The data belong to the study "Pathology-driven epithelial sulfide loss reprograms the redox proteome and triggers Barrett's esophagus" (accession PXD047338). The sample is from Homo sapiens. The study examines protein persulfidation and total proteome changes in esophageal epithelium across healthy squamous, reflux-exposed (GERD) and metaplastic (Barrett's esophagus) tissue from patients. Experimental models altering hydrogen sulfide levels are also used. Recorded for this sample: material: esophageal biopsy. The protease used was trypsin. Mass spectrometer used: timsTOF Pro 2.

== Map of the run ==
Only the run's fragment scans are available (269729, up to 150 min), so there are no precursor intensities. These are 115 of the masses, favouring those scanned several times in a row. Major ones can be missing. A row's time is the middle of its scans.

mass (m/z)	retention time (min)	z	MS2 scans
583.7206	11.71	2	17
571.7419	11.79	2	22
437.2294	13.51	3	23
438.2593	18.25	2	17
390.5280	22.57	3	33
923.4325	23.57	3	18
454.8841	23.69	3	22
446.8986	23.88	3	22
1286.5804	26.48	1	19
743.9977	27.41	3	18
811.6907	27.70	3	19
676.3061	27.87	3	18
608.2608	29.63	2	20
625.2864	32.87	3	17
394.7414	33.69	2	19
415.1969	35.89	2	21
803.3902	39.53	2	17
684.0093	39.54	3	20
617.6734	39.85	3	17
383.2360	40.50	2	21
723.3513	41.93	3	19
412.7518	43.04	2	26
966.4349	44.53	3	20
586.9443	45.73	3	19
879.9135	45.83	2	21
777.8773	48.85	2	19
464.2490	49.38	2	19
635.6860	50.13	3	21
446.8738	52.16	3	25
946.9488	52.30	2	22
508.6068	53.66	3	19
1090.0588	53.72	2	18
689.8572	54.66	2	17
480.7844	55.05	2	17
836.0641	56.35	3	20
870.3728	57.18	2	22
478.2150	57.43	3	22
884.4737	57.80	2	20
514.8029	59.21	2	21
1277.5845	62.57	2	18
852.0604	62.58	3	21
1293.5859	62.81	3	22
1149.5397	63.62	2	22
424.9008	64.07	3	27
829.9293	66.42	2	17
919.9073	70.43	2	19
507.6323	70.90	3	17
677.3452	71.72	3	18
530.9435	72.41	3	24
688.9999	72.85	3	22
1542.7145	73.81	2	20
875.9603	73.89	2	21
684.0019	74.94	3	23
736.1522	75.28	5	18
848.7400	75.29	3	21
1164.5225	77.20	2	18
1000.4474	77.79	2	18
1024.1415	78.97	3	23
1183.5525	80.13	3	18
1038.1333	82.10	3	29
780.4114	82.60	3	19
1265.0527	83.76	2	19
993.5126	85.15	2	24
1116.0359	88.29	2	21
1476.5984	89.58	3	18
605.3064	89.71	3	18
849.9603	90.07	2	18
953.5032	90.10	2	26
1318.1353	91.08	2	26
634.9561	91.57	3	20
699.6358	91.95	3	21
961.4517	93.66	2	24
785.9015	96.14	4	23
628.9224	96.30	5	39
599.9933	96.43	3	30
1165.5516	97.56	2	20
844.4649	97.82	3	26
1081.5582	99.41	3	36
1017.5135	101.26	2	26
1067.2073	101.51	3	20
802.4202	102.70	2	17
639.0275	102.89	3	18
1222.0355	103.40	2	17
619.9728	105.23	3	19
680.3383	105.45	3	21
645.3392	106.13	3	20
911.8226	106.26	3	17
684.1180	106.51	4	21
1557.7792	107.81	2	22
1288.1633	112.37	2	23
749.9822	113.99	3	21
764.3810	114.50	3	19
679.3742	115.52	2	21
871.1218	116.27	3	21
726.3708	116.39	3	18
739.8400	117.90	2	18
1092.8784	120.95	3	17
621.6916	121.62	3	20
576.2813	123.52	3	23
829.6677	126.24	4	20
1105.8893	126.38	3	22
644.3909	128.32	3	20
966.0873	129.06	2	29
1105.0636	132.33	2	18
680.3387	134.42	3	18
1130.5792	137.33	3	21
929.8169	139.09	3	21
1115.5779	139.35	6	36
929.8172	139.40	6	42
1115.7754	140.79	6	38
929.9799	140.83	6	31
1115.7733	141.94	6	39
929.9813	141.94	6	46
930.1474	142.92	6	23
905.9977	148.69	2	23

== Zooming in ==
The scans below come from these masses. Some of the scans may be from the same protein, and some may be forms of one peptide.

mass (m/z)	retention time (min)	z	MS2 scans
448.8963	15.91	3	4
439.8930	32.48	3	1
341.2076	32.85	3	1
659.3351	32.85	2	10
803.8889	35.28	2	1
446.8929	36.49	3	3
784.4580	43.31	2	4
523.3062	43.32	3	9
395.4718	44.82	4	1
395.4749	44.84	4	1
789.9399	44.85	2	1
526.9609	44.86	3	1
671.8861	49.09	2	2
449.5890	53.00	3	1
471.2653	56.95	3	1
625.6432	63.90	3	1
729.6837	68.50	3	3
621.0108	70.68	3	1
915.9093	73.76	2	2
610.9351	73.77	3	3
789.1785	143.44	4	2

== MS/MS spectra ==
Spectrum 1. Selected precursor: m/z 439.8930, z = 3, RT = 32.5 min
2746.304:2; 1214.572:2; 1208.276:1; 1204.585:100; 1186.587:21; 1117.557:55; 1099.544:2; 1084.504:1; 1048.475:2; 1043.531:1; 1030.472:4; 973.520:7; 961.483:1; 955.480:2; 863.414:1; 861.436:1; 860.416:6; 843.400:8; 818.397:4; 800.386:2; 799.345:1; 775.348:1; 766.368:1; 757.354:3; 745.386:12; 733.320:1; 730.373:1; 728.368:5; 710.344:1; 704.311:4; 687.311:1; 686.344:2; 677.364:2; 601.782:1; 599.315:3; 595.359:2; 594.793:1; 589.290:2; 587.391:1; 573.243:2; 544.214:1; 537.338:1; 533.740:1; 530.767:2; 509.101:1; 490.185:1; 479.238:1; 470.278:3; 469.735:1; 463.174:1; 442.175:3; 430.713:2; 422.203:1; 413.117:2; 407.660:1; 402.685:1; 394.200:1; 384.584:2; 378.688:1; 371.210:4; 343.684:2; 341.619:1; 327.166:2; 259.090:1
Proposed peptides:
1) LSGSLDEEVGRR [99%]
Source protein: Envoplakin (EVPL, Q92817)
Peaks accounted for: int. EE at 259.090; b(4)-H2O at 327.166; y(3)-NH3 at 371.210; y(7)-NH3^2 at 422.203; y(7)^2 at 430.713; y(4)-NH3 at 470.278; y(9)^2 at 530.767; y(5)-NH3 at 599.315; y(6)-NH3 at 728.368; y(6) at 745.386; y(7)-NH3 at 843.400; y(7) at 860.416; y(8)-H2O at 955.480; y(8) at 973.520; y(10)-H2O at 1099.544; y(10) at 1117.557; y(11)-H2O at 1186.587; y(11) at 1204.585

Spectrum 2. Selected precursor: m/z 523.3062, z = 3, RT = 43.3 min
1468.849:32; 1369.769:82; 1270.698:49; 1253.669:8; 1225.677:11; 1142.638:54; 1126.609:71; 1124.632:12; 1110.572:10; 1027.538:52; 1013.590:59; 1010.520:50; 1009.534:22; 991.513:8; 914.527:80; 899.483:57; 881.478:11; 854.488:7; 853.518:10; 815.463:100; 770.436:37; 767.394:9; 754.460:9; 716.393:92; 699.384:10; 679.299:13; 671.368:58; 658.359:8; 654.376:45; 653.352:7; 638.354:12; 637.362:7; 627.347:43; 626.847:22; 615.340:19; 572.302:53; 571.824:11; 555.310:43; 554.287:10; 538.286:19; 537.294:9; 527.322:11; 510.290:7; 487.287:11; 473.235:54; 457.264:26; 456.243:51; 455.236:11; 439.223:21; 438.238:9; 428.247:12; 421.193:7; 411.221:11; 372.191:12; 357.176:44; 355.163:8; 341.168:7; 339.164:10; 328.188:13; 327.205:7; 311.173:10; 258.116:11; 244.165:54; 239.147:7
Proposed peptides:
1) VVVQEVVVTQKDPK [99%]
Source protein: Envoplakin (EVPL, Q92817)
Peaks accounted for: y(2) at 244.165; int. EVV at 328.188; int. VQE-H2O at 339.164; int. VQE at 357.176; int. VVTQ at 428.247; int. VVQE at 456.243; int. TQKD at 473.235; y(4) at 487.287; b(5)-H2O at 537.294; b(5)-NH3 at 538.286; b(5) at 555.310; y(10)^2 at 571.824; y(5) at 615.340; y(11)-H2O^2 at 626.847; y(11)-NH3^2 at 627.347; b(6)-NH3 at 637.362; b(6) at 654.376; y(6) at 716.393; y(7) at 815.463; y(8) at 914.527; y(9) at 1013.590; y(10)-H2O at 1124.632; y(10) at 1142.638; y(11)-NH3 at 1253.669; y(11) at 1270.698; y(12) at 1369.769; y(13) at 1468.849

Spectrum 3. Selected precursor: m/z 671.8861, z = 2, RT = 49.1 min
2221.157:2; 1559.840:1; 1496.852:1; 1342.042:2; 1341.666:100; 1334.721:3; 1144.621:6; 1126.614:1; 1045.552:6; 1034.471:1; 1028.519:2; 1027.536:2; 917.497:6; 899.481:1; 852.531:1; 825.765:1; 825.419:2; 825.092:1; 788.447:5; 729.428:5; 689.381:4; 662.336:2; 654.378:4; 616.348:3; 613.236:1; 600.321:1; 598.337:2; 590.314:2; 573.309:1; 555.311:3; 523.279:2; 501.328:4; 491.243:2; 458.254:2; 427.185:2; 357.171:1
Relative to scan 2, the neutral mass is about 225.14 Da lighter. Recurring here: that scan's b(5) and b(6). Moved by the same mass: scan 2's y(6) to 491.243 (y(4) here), y(7) to 590.314 (y(5) here), y(8) to 689.381 (y(6) here), y(9) to 788.447 (y(7) here), y(10) to 917.497 (y(8) here).
Proposed peptides:
1) VVVQEVVVTQKD [99%]
Source protein: Envoplakin (EVPL, Q92817)
Peaks accounted for: y(4) at 491.243; y(9)^2 at 523.279; b(5) at 555.311; y(5) at 590.314; b(6) at 654.378; y(6) at 689.381; y(7) at 788.447; b(8) at 852.531; y(8)-H2O at 899.481; y(8) at 917.497; y(9)-H2O at 1027.536; y(9)-NH3 at 1028.519; y(9) at 1045.552; y(10)-H2O at 1126.614; y(10) at 1144.621

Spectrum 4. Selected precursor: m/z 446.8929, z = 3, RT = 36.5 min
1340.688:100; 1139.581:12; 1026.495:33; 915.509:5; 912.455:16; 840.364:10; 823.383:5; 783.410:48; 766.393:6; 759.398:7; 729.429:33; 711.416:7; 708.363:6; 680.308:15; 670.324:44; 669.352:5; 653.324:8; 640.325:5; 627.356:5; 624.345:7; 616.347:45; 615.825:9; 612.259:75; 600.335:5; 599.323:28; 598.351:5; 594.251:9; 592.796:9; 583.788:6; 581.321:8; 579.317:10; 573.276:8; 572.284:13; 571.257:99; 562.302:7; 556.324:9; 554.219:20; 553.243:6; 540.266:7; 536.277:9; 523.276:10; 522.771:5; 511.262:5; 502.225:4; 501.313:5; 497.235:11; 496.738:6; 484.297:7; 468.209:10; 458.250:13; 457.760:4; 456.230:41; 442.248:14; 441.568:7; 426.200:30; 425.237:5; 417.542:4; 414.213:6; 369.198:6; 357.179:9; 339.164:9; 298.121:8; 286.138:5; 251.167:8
Proposed peptides:
1) AQLNELVN[+0.9840]SHGR [99%]
Source protein: Envoplakin (EVPL, Q92817)
Peaks accounted for: int. LNE-H2O at 339.164; int. LNE at 357.179; y(3) at 369.198; y(4) at 456.230; y(5)-H2O at 553.243; y(5) at 571.257; b(6) at 669.352; y(6) at 670.324; y(7)-NH3 at 766.393; y(7) at 783.410; y(8) at 912.455; y(9) at 1026.495; y(10) at 1139.581

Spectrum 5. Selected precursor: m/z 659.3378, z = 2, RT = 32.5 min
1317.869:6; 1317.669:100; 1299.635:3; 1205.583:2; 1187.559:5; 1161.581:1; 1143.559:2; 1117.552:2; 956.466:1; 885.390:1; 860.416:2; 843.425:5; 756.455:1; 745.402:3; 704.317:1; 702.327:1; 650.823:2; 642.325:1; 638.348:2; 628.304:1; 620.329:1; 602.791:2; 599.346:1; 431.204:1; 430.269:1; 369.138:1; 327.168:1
Proposed peptides:
1) LSGSLDEEVGRR [90%]
Source protein: Envoplakin (EVPL, Q92817)
Peaks accounted for: b(4)-H2O at 327.168; y(11)^2 at 602.791; precursor-NH3^2 at 650.823; b(7) at 702.327; y(7) at 860.416; y(8)-NH3 at 956.466; y(10) at 1117.552; b(11) at 1143.559; y(11)-NH3 at 1187.559; precursor at 1317.669

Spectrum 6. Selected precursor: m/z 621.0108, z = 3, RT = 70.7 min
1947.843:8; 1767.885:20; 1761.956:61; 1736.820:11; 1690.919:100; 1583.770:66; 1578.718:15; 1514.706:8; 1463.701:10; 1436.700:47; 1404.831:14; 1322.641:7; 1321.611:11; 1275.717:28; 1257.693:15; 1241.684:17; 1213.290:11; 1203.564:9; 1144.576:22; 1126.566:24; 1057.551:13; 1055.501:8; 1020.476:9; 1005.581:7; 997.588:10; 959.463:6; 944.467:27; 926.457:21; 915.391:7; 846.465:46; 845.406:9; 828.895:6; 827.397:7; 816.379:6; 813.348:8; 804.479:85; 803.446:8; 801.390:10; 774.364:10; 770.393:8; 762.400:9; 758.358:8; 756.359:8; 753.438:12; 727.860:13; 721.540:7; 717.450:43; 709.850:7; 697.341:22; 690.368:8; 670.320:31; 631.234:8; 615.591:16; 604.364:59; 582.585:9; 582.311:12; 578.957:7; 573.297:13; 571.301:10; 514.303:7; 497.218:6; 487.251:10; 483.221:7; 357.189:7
Proposed peptides:
1) VAGETKPSSSLSIGSIISK [90%]
Source protein: Envoplakin (EVPL, Q92817)
Peaks accounted for: y(6) at 604.364; y(7) at 717.450; b(8) at 770.393; y(8) at 804.479; b(10)-H2O at 926.457; b(10) at 944.467; b(11) at 1057.551; b(12)-H2O at 1126.566; b(12) at 1144.576; y(13) at 1275.717; y(17) at 1690.919; y(18) at 1761.956

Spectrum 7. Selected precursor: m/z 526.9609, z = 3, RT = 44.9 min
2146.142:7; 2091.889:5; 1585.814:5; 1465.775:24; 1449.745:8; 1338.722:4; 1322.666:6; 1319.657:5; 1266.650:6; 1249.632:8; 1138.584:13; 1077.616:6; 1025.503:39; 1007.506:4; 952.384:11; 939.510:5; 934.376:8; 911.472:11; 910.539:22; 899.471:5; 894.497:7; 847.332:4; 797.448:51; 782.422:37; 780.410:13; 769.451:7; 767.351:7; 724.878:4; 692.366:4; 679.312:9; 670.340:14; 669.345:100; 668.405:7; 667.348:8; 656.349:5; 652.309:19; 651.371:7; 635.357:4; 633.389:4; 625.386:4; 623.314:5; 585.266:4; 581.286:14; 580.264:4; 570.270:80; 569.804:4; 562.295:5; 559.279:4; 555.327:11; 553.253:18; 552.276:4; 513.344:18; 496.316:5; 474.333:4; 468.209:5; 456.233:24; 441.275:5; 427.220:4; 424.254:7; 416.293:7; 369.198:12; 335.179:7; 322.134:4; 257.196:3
Proposed peptides:
1) LKAQLNELVNSHGR [99%]
Source protein: Envoplakin (EVPL, Q92817)
Peaks accounted for: y(6)^2 at 335.179; y(3) at 369.198; b(4)-NH3 at 424.254; b(4) at 441.275; y(4) at 456.233; y(5)-NH3 at 553.253; y(10)^2 at 569.804; y(5) at 570.270; b(6)-NH3 at 651.371; y(6)-NH3 at 652.309; b(6) at 668.405; y(6) at 669.345; y(13)-NH3^2 at 724.878; a(7) at 769.451; b(7)-NH3 at 780.410; y(7) at 782.422; b(7) at 797.448; b(8) at 910.539; y(8) at 911.472; y(9)-H2O at 1007.506; y(9) at 1025.503; y(10) at 1138.584; y(11)-NH3 at 1249.632; y(11) at 1266.650; y(12)-H2O at 1319.657; y(13) at 1465.775

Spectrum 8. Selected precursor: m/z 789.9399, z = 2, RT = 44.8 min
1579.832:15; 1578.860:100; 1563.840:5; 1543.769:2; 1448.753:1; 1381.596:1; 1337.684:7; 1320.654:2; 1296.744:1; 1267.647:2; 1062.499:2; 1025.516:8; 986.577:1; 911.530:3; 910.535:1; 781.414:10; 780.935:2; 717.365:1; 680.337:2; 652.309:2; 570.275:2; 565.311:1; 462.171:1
The same neutral mass as scan 7, at another charge and at about the same time. The peaks in common include scan 7's b(8), y(5) and y(9).
Proposed peptides:
1) LKAQLNELVNSHGR [90%]
Source protein: Envoplakin (EVPL, Q92817)
Peaks accounted for: y(5) at 570.275; y(6)-NH3 at 652.309; precursor-H2O^2 at 780.935; precursor-NH3^2 at 781.414; b(8) at 910.535; y(9) at 1025.516; y(12)-NH3 at 1320.654; y(12) at 1337.684; y(13)-NH3 at 1448.753

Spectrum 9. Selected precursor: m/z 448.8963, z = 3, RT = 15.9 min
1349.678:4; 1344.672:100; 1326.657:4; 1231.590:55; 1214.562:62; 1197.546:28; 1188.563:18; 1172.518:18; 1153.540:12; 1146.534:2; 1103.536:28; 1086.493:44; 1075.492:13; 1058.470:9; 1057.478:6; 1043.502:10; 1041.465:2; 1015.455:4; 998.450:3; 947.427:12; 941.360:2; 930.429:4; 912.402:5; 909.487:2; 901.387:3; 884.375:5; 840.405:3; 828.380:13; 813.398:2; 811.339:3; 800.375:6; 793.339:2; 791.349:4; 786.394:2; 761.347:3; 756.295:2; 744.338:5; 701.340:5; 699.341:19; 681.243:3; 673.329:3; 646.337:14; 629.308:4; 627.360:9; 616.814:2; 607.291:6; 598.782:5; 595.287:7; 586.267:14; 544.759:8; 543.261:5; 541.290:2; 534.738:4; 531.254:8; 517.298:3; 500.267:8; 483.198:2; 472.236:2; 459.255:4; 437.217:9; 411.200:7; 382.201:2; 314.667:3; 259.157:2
Proposed peptides:
1) LQGERDEWRR [90%]
Source protein: Envoplakin (EVPL, Q92817)
Peaks accounted for: y(3)^2 at 259.157; y(4)-H2O^2 at 314.667; y(9)^3 at 411.200; y(3)-NH3 at 500.267; y(3) at 517.298; y(8)-H2O^2 at 543.261; y(9)-H2O^2 at 607.291; y(4)-NH3 at 629.308; y(4) at 646.337; b(6) at 699.341; y(5)-NH3 at 744.338; b(7) at 828.380; y(8)-NH3 at 1086.493; y(8) at 1103.536; b(9)-NH3 at 1153.540; y(9)-NH3 at 1214.562; y(9) at 1231.590; precursor at 1344.672

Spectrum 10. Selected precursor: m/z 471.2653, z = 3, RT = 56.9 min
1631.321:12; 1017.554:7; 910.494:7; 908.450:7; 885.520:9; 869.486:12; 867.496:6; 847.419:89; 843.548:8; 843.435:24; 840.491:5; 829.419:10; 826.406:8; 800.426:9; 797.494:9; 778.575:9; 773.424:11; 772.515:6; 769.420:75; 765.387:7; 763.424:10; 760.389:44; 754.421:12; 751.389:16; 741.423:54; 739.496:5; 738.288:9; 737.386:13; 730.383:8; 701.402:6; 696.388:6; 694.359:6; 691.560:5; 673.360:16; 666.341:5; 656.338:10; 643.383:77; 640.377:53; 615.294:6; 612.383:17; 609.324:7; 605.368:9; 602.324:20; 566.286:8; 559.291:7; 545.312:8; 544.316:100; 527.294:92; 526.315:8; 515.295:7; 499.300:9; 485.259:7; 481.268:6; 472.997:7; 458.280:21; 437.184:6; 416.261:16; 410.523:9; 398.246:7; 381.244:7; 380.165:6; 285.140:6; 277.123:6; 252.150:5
Proposed peptides:
1) RQLELEVQQLR [90%]
Source protein: Envoplakin (EVPL, Q92817)
Peaks accounted for: b(3) at 398.246; y(3) at 416.261; int. LELE at 485.259; a(4) at 499.300; b(4) at 527.294; y(4) at 544.316; a(5) at 612.383; b(5) at 640.377; y(5) at 643.383; a(6) at 741.423; y(6)-H2O at 754.421; b(6) at 769.420; y(7)-H2O at 867.496; y(7) at 885.520

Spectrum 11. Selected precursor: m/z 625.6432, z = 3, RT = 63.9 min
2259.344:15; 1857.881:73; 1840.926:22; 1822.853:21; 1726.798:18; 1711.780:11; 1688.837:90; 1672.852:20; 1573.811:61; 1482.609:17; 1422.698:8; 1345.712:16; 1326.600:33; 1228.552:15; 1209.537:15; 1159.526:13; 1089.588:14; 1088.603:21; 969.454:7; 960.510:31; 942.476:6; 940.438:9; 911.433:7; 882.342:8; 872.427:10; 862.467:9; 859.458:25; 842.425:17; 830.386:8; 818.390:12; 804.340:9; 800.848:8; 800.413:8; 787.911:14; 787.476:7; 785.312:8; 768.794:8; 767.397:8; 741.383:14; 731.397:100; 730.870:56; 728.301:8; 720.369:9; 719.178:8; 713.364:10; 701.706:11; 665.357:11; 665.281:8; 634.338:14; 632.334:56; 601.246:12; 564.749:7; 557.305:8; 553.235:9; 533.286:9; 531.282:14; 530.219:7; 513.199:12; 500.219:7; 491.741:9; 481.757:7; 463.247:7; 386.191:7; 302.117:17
Proposed peptides:
1) WDLDQEKTQVTELNR [99%]
Source protein: Envoplakin (EVPL, Q92817)
Peaks accounted for: b(2) at 302.117; b(8)-NH3^2 at 500.219; b(4) at 530.219; y(4) at 531.282; y(5) at 632.334; y(12)^2 at 730.870; y(6) at 731.397; y(7)-NH3 at 842.425; y(7) at 859.458; y(8) at 960.510; y(9) at 1088.603; y(11) at 1345.712; y(13) at 1573.811; y(14) at 1688.837

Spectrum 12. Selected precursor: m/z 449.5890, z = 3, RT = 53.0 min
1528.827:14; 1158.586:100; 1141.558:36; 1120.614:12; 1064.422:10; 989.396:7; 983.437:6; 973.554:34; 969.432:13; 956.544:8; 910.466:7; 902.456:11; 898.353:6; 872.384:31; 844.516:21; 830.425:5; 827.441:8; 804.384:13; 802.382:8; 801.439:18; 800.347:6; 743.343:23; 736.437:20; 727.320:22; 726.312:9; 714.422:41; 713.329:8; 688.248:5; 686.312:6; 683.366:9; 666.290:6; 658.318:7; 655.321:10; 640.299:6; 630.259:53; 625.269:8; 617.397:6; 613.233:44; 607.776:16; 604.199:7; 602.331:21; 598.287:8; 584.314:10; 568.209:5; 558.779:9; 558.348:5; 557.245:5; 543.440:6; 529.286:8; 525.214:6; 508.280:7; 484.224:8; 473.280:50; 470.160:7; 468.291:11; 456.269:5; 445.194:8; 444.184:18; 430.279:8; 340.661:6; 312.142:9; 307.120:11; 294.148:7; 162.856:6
Proposed peptides:
1) IIM[+15.9949]EEVVKLEK [90%]
Source protein: Envoplakin (EVPL, Q92817)
Peaks accounted for: b(7) at 830.425; y(7) at 844.516; y(8)-NH3 at 956.544; y(8) at 973.554; y(9) at 1120.614
Likely interfering peptide: WGRDDIENIAR (3+), giving y(4) at 473.280; b(5) at 630.259; b(6) at 743.343; b(7) at 872.384; y(10) at 1158.586

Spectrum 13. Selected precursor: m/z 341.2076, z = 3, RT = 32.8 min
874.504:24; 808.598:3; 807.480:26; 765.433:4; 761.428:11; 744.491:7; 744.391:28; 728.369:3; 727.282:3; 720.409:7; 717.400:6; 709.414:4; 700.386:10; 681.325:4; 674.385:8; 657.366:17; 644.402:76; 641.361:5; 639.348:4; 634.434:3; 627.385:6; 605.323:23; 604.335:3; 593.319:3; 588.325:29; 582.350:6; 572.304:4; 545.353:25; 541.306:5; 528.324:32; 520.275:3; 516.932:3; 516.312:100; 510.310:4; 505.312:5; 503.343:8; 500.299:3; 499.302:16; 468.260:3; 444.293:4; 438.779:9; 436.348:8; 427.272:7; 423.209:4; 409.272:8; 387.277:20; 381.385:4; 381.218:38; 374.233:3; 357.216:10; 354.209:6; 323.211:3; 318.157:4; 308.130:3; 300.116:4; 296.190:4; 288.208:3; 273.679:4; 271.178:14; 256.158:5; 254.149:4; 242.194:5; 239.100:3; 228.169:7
Proposed peptides:
1) TIYKEVIR [95%]
Source protein: Envoplakin (EVPL, Q92817)
Peaks accounted for: y(2)-NH3 at 271.178; y(2) at 288.208; int. KEV at 357.216; y(3) at 387.277; y(4)-NH3 at 499.302; y(4) at 516.312; y(5)-NH3 at 627.385; y(5) at 644.402; b(6)-NH3 at 717.400; y(6) at 807.480

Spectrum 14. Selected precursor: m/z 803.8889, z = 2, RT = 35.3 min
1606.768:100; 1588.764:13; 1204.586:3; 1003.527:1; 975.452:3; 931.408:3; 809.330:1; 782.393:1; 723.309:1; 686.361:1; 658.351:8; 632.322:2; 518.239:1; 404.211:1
Proposed peptides:
1) STEALRW[+15.9949]DLDQEK [40%]
Source protein: Envoplakin (EVPL, Q92817), if the peptide is right
Peaks accounted for: y(3) at 404.211; y(5) at 632.322; b(6) at 658.351; y(7)-H2O at 931.408; b(8) at 975.452; precursor at 1606.768

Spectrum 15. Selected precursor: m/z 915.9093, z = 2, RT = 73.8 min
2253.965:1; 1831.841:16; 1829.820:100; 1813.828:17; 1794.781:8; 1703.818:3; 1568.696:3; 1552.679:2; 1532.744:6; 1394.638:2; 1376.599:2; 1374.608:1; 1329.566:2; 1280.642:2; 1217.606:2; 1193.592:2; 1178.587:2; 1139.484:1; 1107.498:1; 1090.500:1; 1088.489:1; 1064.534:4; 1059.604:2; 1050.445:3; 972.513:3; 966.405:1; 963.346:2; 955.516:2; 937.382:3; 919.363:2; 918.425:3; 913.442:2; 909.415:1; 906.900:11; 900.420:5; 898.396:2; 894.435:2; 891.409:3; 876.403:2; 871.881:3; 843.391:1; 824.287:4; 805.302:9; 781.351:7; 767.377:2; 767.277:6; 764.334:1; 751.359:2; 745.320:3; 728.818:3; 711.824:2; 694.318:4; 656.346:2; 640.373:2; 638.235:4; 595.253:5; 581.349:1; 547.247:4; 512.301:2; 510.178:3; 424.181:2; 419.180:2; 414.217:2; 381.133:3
Proposed peptides:
1) AGVEEQEGLLSFQEDR, carrying an aluminium ion in place of three protons (+23.958 Da) at an undetermined site [90%]
Source protein: Envoplakin (EVPL, Q92817)
Peaks accounted for: b(4) at 381.133; b(5) at 510.178; y(4) at 547.247; b(6) at 638.235; y(5) at 694.318; y(6)-NH3 at 764.334; b(7) at 767.277; y(6) at 781.351; b(8) at 824.287; y(15)-NH3^2 at 871.881; y(7) at 894.435; precursor-H2O^2 at 906.900; b(9)-H2O at 919.363; b(9) at 937.382; y(9) at 1064.534; y(10) at 1193.592; b(13)-H2O at 1394.638

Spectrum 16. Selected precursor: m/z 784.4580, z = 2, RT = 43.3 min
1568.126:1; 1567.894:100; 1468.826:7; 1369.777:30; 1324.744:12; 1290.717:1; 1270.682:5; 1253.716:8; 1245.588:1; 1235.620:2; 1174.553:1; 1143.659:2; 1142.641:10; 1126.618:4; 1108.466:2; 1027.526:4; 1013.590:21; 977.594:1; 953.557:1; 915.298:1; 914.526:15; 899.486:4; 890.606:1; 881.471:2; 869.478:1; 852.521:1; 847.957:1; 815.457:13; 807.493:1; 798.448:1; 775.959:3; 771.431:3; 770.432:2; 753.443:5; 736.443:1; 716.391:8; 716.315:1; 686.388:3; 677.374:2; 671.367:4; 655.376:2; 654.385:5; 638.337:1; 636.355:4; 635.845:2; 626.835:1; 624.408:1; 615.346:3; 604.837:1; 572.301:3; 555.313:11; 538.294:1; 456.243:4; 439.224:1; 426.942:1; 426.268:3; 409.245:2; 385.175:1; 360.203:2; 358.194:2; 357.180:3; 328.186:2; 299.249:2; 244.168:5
Same neutral mass as scan 2, at another charge and at about the same time. The peaks in common include that scan's y(6), y(7), y(8), y(9), y(10), y(11), y(12) and y(13).
Proposed peptides:
1) VVVQEVVVTQKDPK [99%]
Source protein: Envoplakin (EVPL, Q92817)
Peaks accounted for: y(2) at 244.168; int. EVV at 328.186; b(4)-NH3 at 409.245; b(4) at 426.268; int. VVQE at 456.243; b(5)-NH3 at 538.294; b(5) at 555.313; y(5) at 615.346; y(11)^2 at 635.845; b(6) at 654.385; y(6) at 716.391; b(7) at 753.443; y(7)-NH3 at 798.448; y(7) at 815.457; b(8) at 852.521; y(8) at 914.526; b(9) at 953.557; y(9) at 1013.590; y(10) at 1142.641; y(11) at 1270.682; b(12) at 1324.744; y(12) at 1369.777; y(13) at 1468.826; precursor at 1567.894

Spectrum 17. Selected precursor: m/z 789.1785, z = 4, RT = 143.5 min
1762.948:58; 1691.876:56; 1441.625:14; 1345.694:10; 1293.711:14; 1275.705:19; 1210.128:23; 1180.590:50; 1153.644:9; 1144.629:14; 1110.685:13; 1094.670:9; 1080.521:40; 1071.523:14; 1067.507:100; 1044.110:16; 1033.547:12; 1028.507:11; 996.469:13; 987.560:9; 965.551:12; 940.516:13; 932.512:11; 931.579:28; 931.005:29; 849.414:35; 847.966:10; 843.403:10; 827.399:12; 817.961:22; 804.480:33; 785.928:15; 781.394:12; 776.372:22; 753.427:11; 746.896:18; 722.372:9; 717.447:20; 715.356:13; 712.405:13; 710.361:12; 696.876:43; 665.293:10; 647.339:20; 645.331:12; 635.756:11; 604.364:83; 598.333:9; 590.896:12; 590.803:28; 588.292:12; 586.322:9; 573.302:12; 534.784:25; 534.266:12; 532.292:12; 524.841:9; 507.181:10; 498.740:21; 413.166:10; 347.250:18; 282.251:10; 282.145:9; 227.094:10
Compared with scan 6, the neutral mass is about 1292.67 Da heavier. The peaks in common include scan 6's y(6), y(7), y(8) and y(13).
Proposed peptides:
1) DGHLPISEFALLVAGETKPSSSLSIGSIISK [90%]
Source protein: Envoplakin (EVPL, Q92817)
Peaks accounted for: b(9)^2 at 498.740; b(10)^2 at 534.266; b(11)^2 at 590.803; y(6) at 604.364; b(12)^2 at 647.339; b(13)^2 at 696.876; y(7) at 717.447; y(8) at 804.480; b(8) at 849.414; y(19)^2 at 931.005; y(20)^2 at 987.560; b(9) at 996.469; y(21)^2 at 1044.110; b(10) at 1067.507; y(23)-NH3^2 at 1144.629; b(11) at 1180.590; b(24)-H2O^2 at 1210.128; y(13) at 1275.705

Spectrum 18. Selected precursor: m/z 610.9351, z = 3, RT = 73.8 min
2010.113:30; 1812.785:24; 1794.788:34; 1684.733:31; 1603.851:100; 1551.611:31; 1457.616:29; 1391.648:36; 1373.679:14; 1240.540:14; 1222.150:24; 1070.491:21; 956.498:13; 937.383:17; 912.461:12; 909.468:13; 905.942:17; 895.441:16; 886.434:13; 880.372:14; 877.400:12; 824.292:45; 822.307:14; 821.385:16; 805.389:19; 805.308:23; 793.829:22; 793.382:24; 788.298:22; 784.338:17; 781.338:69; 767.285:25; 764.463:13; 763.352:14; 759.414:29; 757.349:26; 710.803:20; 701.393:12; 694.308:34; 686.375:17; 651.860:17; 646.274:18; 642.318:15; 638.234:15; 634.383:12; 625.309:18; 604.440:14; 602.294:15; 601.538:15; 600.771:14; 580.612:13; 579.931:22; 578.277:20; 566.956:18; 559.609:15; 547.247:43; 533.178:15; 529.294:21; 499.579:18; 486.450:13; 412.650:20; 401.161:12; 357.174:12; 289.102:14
The same neutral mass as scan 15, at another charge and at about the same time. A modification may sit on another residue here, which would move the fragments between the two sites. Shared peaks include scan 15's b(7), b(8), b(9), y(4), y(5) and y(6).
Proposed peptides:
1) AGVEEQEGLLSFQEDR + an aluminium ion in place of three protons (+23.958 Da) (site open) [90%]
Source protein: Envoplakin (EVPL, Q92817)
Peaks accounted for: b(4) at 357.174; y(4) at 547.247; y(10)-NH3^2 at 600.771; y(5) at 694.308; y(6)-H2O at 763.352; b(7) at 767.285; y(6) at 781.338; y(13)-NH3^2 at 793.829; b(8) at 824.292; y(7)-NH3 at 877.400; y(15)^2 at 880.372; b(9) at 937.383; y(12)-NH3 at 1457.616; y(14)-H2O at 1684.733

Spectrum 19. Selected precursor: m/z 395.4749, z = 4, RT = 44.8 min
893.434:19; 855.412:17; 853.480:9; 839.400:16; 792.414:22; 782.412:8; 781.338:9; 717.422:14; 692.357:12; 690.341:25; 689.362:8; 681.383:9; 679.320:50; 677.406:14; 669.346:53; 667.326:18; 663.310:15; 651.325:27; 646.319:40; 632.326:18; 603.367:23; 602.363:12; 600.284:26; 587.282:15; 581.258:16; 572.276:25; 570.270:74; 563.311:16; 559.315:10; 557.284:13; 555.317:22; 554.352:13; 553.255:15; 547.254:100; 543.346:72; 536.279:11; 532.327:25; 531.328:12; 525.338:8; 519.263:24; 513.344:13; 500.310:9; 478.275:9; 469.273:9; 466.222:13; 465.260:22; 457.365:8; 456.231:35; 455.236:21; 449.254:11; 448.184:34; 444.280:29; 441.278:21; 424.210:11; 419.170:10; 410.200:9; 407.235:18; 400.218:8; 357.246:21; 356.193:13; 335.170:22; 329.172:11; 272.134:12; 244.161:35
The same neutral mass as scan 7, at another charge and at about the same time. Recurring here: that scan's b(4), y(4), y(5), y(6), y(6)^2 and y(7).
Proposed peptides:
1) LKAQLNELVNSHGR [90%]
Source protein: Envoplakin (EVPL, Q92817)
Peaks accounted for: y(6)^2 at 335.170; b(4) at 441.278; y(4) at 456.231; y(5)-NH3 at 553.255; b(5) at 554.352; y(5) at 570.270; y(6)-H2O at 651.325; y(6) at 669.346; y(7) at 782.412; y(8)-H2O at 893.434

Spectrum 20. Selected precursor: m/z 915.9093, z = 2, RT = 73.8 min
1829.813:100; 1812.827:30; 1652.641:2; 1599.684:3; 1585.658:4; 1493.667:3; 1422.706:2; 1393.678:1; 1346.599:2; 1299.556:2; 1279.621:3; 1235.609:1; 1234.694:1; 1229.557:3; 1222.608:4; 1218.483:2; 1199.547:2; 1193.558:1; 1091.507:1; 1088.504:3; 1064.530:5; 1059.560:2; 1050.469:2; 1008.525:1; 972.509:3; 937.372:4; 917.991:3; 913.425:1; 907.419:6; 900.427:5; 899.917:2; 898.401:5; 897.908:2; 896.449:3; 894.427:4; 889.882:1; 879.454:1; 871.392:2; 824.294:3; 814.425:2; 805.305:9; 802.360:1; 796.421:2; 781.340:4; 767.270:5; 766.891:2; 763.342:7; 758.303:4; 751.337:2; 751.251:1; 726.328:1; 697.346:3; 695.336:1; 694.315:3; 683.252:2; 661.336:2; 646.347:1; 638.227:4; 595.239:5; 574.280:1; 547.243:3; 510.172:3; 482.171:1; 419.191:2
The same precursor as scan 15 and at about the same time. Recurring here: that scan's b(7), b(8), b(9), y(4), y(5), y(6), y(7) and y(9).
Proposed peptides:
1) AGVEEQEGLLSFQEDR and an aluminium ion in place of three protons (+23.958 Da), position not fixed by the fragments [90%]
Source protein: Envoplakin (EVPL, Q92817)
Peaks accounted for: y(3) at 419.191; b(5) at 510.172; y(4) at 547.243; b(6) at 638.227; y(11)^2 at 661.336; y(5) at 694.315; y(6)-H2O at 763.342; b(7) at 767.270; y(6) at 781.340; y(13)^2 at 802.360; b(8) at 824.294; y(15)-H2O^2 at 871.392; y(7) at 894.427; b(9) at 937.372; b(10) at 1050.469; y(9) at 1064.530; y(10) at 1193.558; y(13)-H2O at 1585.658

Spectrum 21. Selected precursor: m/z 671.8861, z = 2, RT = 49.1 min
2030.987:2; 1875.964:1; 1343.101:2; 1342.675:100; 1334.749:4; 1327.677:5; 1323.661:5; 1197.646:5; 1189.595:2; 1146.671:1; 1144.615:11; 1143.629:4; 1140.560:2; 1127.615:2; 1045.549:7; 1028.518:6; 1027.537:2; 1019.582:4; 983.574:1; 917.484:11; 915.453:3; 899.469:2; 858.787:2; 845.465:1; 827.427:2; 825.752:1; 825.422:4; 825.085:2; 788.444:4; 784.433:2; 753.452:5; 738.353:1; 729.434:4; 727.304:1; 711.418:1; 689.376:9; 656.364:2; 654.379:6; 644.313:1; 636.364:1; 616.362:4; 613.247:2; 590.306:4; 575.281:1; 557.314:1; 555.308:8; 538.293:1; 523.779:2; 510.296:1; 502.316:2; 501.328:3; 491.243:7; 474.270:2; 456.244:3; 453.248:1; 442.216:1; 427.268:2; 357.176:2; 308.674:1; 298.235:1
Same precursor as scan 3 and at about the same time. Recurring here: that scan's b(6), y(4), y(5), y(6), y(7), y(8), y(9) and y(10).
Proposed peptides:
1) VVVQEVVVTQKD [99%]
Source protein: Envoplakin (EVPL, Q92817)
Peaks accounted for: int. VQE at 357.176; int. VVQE at 456.244; y(4) at 491.243; b(5)-NH3 at 538.293; b(5) at 555.308; y(5) at 590.306; b(6)-H2O at 636.364; b(6) at 654.379; y(6) at 689.376; b(7) at 753.452; y(7) at 788.444; y(8)-H2O at 899.469; y(8) at 917.484; y(9)-H2O at 1027.537; y(9)-NH3 at 1028.518; y(9) at 1045.549; y(10) at 1144.615

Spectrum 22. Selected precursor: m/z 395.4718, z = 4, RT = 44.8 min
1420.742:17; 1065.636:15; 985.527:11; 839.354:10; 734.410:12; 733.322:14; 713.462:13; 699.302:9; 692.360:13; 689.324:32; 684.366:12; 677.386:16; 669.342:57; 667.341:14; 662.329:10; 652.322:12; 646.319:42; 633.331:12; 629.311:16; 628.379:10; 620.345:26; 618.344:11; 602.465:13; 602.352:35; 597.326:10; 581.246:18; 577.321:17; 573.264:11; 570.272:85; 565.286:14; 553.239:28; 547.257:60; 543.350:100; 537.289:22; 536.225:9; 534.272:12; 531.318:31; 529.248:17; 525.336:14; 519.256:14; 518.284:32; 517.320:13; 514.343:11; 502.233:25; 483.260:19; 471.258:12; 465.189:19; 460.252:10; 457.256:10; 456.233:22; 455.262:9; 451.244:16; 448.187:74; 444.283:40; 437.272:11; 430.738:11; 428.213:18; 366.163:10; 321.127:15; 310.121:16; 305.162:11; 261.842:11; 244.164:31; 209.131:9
The same neutral mass as scan 7, in a different charge state and at about the same time. The peaks in common include scan 7's y(4), y(5) and y(6).
Proposed peptides:
1) LKAQLNELVNSHGR [60%]
Source protein: Envoplakin (EVPL, Q92817), if the peptide is right
Peaks accounted for: y(4) at 456.233; y(5)-NH3 at 553.239; y(5) at 570.272; b(11)-NH3^2 at 597.326; y(6)-NH3 at 652.322; y(6) at 669.342

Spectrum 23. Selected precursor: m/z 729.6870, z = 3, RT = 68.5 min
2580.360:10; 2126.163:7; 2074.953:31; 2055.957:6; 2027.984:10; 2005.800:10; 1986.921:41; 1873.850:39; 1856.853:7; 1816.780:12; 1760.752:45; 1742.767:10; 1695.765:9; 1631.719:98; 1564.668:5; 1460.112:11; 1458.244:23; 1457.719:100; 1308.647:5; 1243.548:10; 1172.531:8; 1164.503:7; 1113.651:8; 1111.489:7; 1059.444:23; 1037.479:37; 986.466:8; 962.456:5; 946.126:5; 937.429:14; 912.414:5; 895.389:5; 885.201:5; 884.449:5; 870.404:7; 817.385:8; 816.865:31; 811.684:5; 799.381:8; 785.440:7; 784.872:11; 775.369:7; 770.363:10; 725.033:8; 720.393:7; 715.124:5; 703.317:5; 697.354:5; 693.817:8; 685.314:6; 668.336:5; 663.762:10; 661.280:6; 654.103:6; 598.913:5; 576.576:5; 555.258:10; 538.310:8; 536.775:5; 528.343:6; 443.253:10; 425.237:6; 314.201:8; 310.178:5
Proposed peptides:
1) ISILEPETGKDM[+15.9949]SPYEAYK [90%]
Source protein: Envoplakin (EVPL, Q92817)
Peaks accounted for: y(2) at 310.178; y(12)^2 at 703.317; y(6) at 770.363; y(16)^2 at 937.429; y(18)^2 at 1037.479; y(14) at 1631.719; y(15)-H2O at 1742.767; y(15) at 1760.752; y(16)-NH3 at 1856.853; y(16) at 1873.850; y(17) at 1986.921; y(18)-H2O at 2055.957
Likely interfering peptide: VDALM[+15.9949]DEINFM[+15.9949]K (2+), giving y(4) at 555.258; b(6) at 661.280; y(5) at 668.336; y(7) at 912.414; y(8) at 1059.444; y(9) at 1172.531

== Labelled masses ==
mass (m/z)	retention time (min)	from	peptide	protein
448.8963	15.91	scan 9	LQGERDEWRR	EVPL
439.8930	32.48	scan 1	LSGSLDEEVGRR	EVPL
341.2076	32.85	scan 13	TIYKEVIR	EVPL
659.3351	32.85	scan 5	LSGSLDEEVGRR	EVPL
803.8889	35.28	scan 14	STEALRW[+15.9949]DLDQEK (only a guess)	EVPL, if the peptide is right
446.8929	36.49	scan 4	AQLNELVN[+0.9840]SHGR	EVPL
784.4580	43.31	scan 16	VVVQEVVVTQKDPK	EVPL
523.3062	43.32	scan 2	VVVQEVVVTQKDPK	EVPL
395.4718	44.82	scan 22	LKAQLNELVNSHGR (uncertain)	EVPL, if the peptide is right
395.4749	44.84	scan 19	LKAQLNELVNSHGR	EVPL
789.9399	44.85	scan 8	LKAQLNELVNSHGR	EVPL
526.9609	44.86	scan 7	LKAQLNELVNSHGR	EVPL
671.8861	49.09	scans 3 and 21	VVVQEVVVTQKD	EVPL
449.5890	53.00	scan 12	IIM[+15.9949]EEVVKLEK	EVPL
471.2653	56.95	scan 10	RQLELEVQQLR	EVPL
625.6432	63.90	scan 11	WDLDQEKTQVTELNR	EVPL
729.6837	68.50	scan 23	ISILEPETGKDM[+15.9949]SPYEAYK	EVPL
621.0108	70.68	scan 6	VAGETKPSSSLSIGSIISK	EVPL
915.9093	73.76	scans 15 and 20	AGVEEQEGLLSFQEDR with an aluminium ion in place of three protons (+23.958 Da); the site is not settled	EVPL
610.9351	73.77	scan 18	AGVEEQEGLLSFQEDR with an aluminium ion in place of three protons (+23.958 Da); the site is not settled	EVPL
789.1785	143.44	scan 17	DGHLPISEFALLVAGETKPSSSLSIGSIISK	EVPL

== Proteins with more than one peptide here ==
- Scans 1, 2, 3, 4, 5, 6, 7, 8, 9, 10, 11, 12, 13, 15, 16, 17, 18, 19, 20, 21 and 23: 14 peptides of Envoplakin (EVPL, Q92817). These scans cover residues 1273-1286, 1294-1303, 1370-1383, 1391-1429, 1460-1470, 1483-1497, 1518-1525, 1686-1704 and 1768-1798 of its 2033 residues. Scans 14 and 22 may belong here too.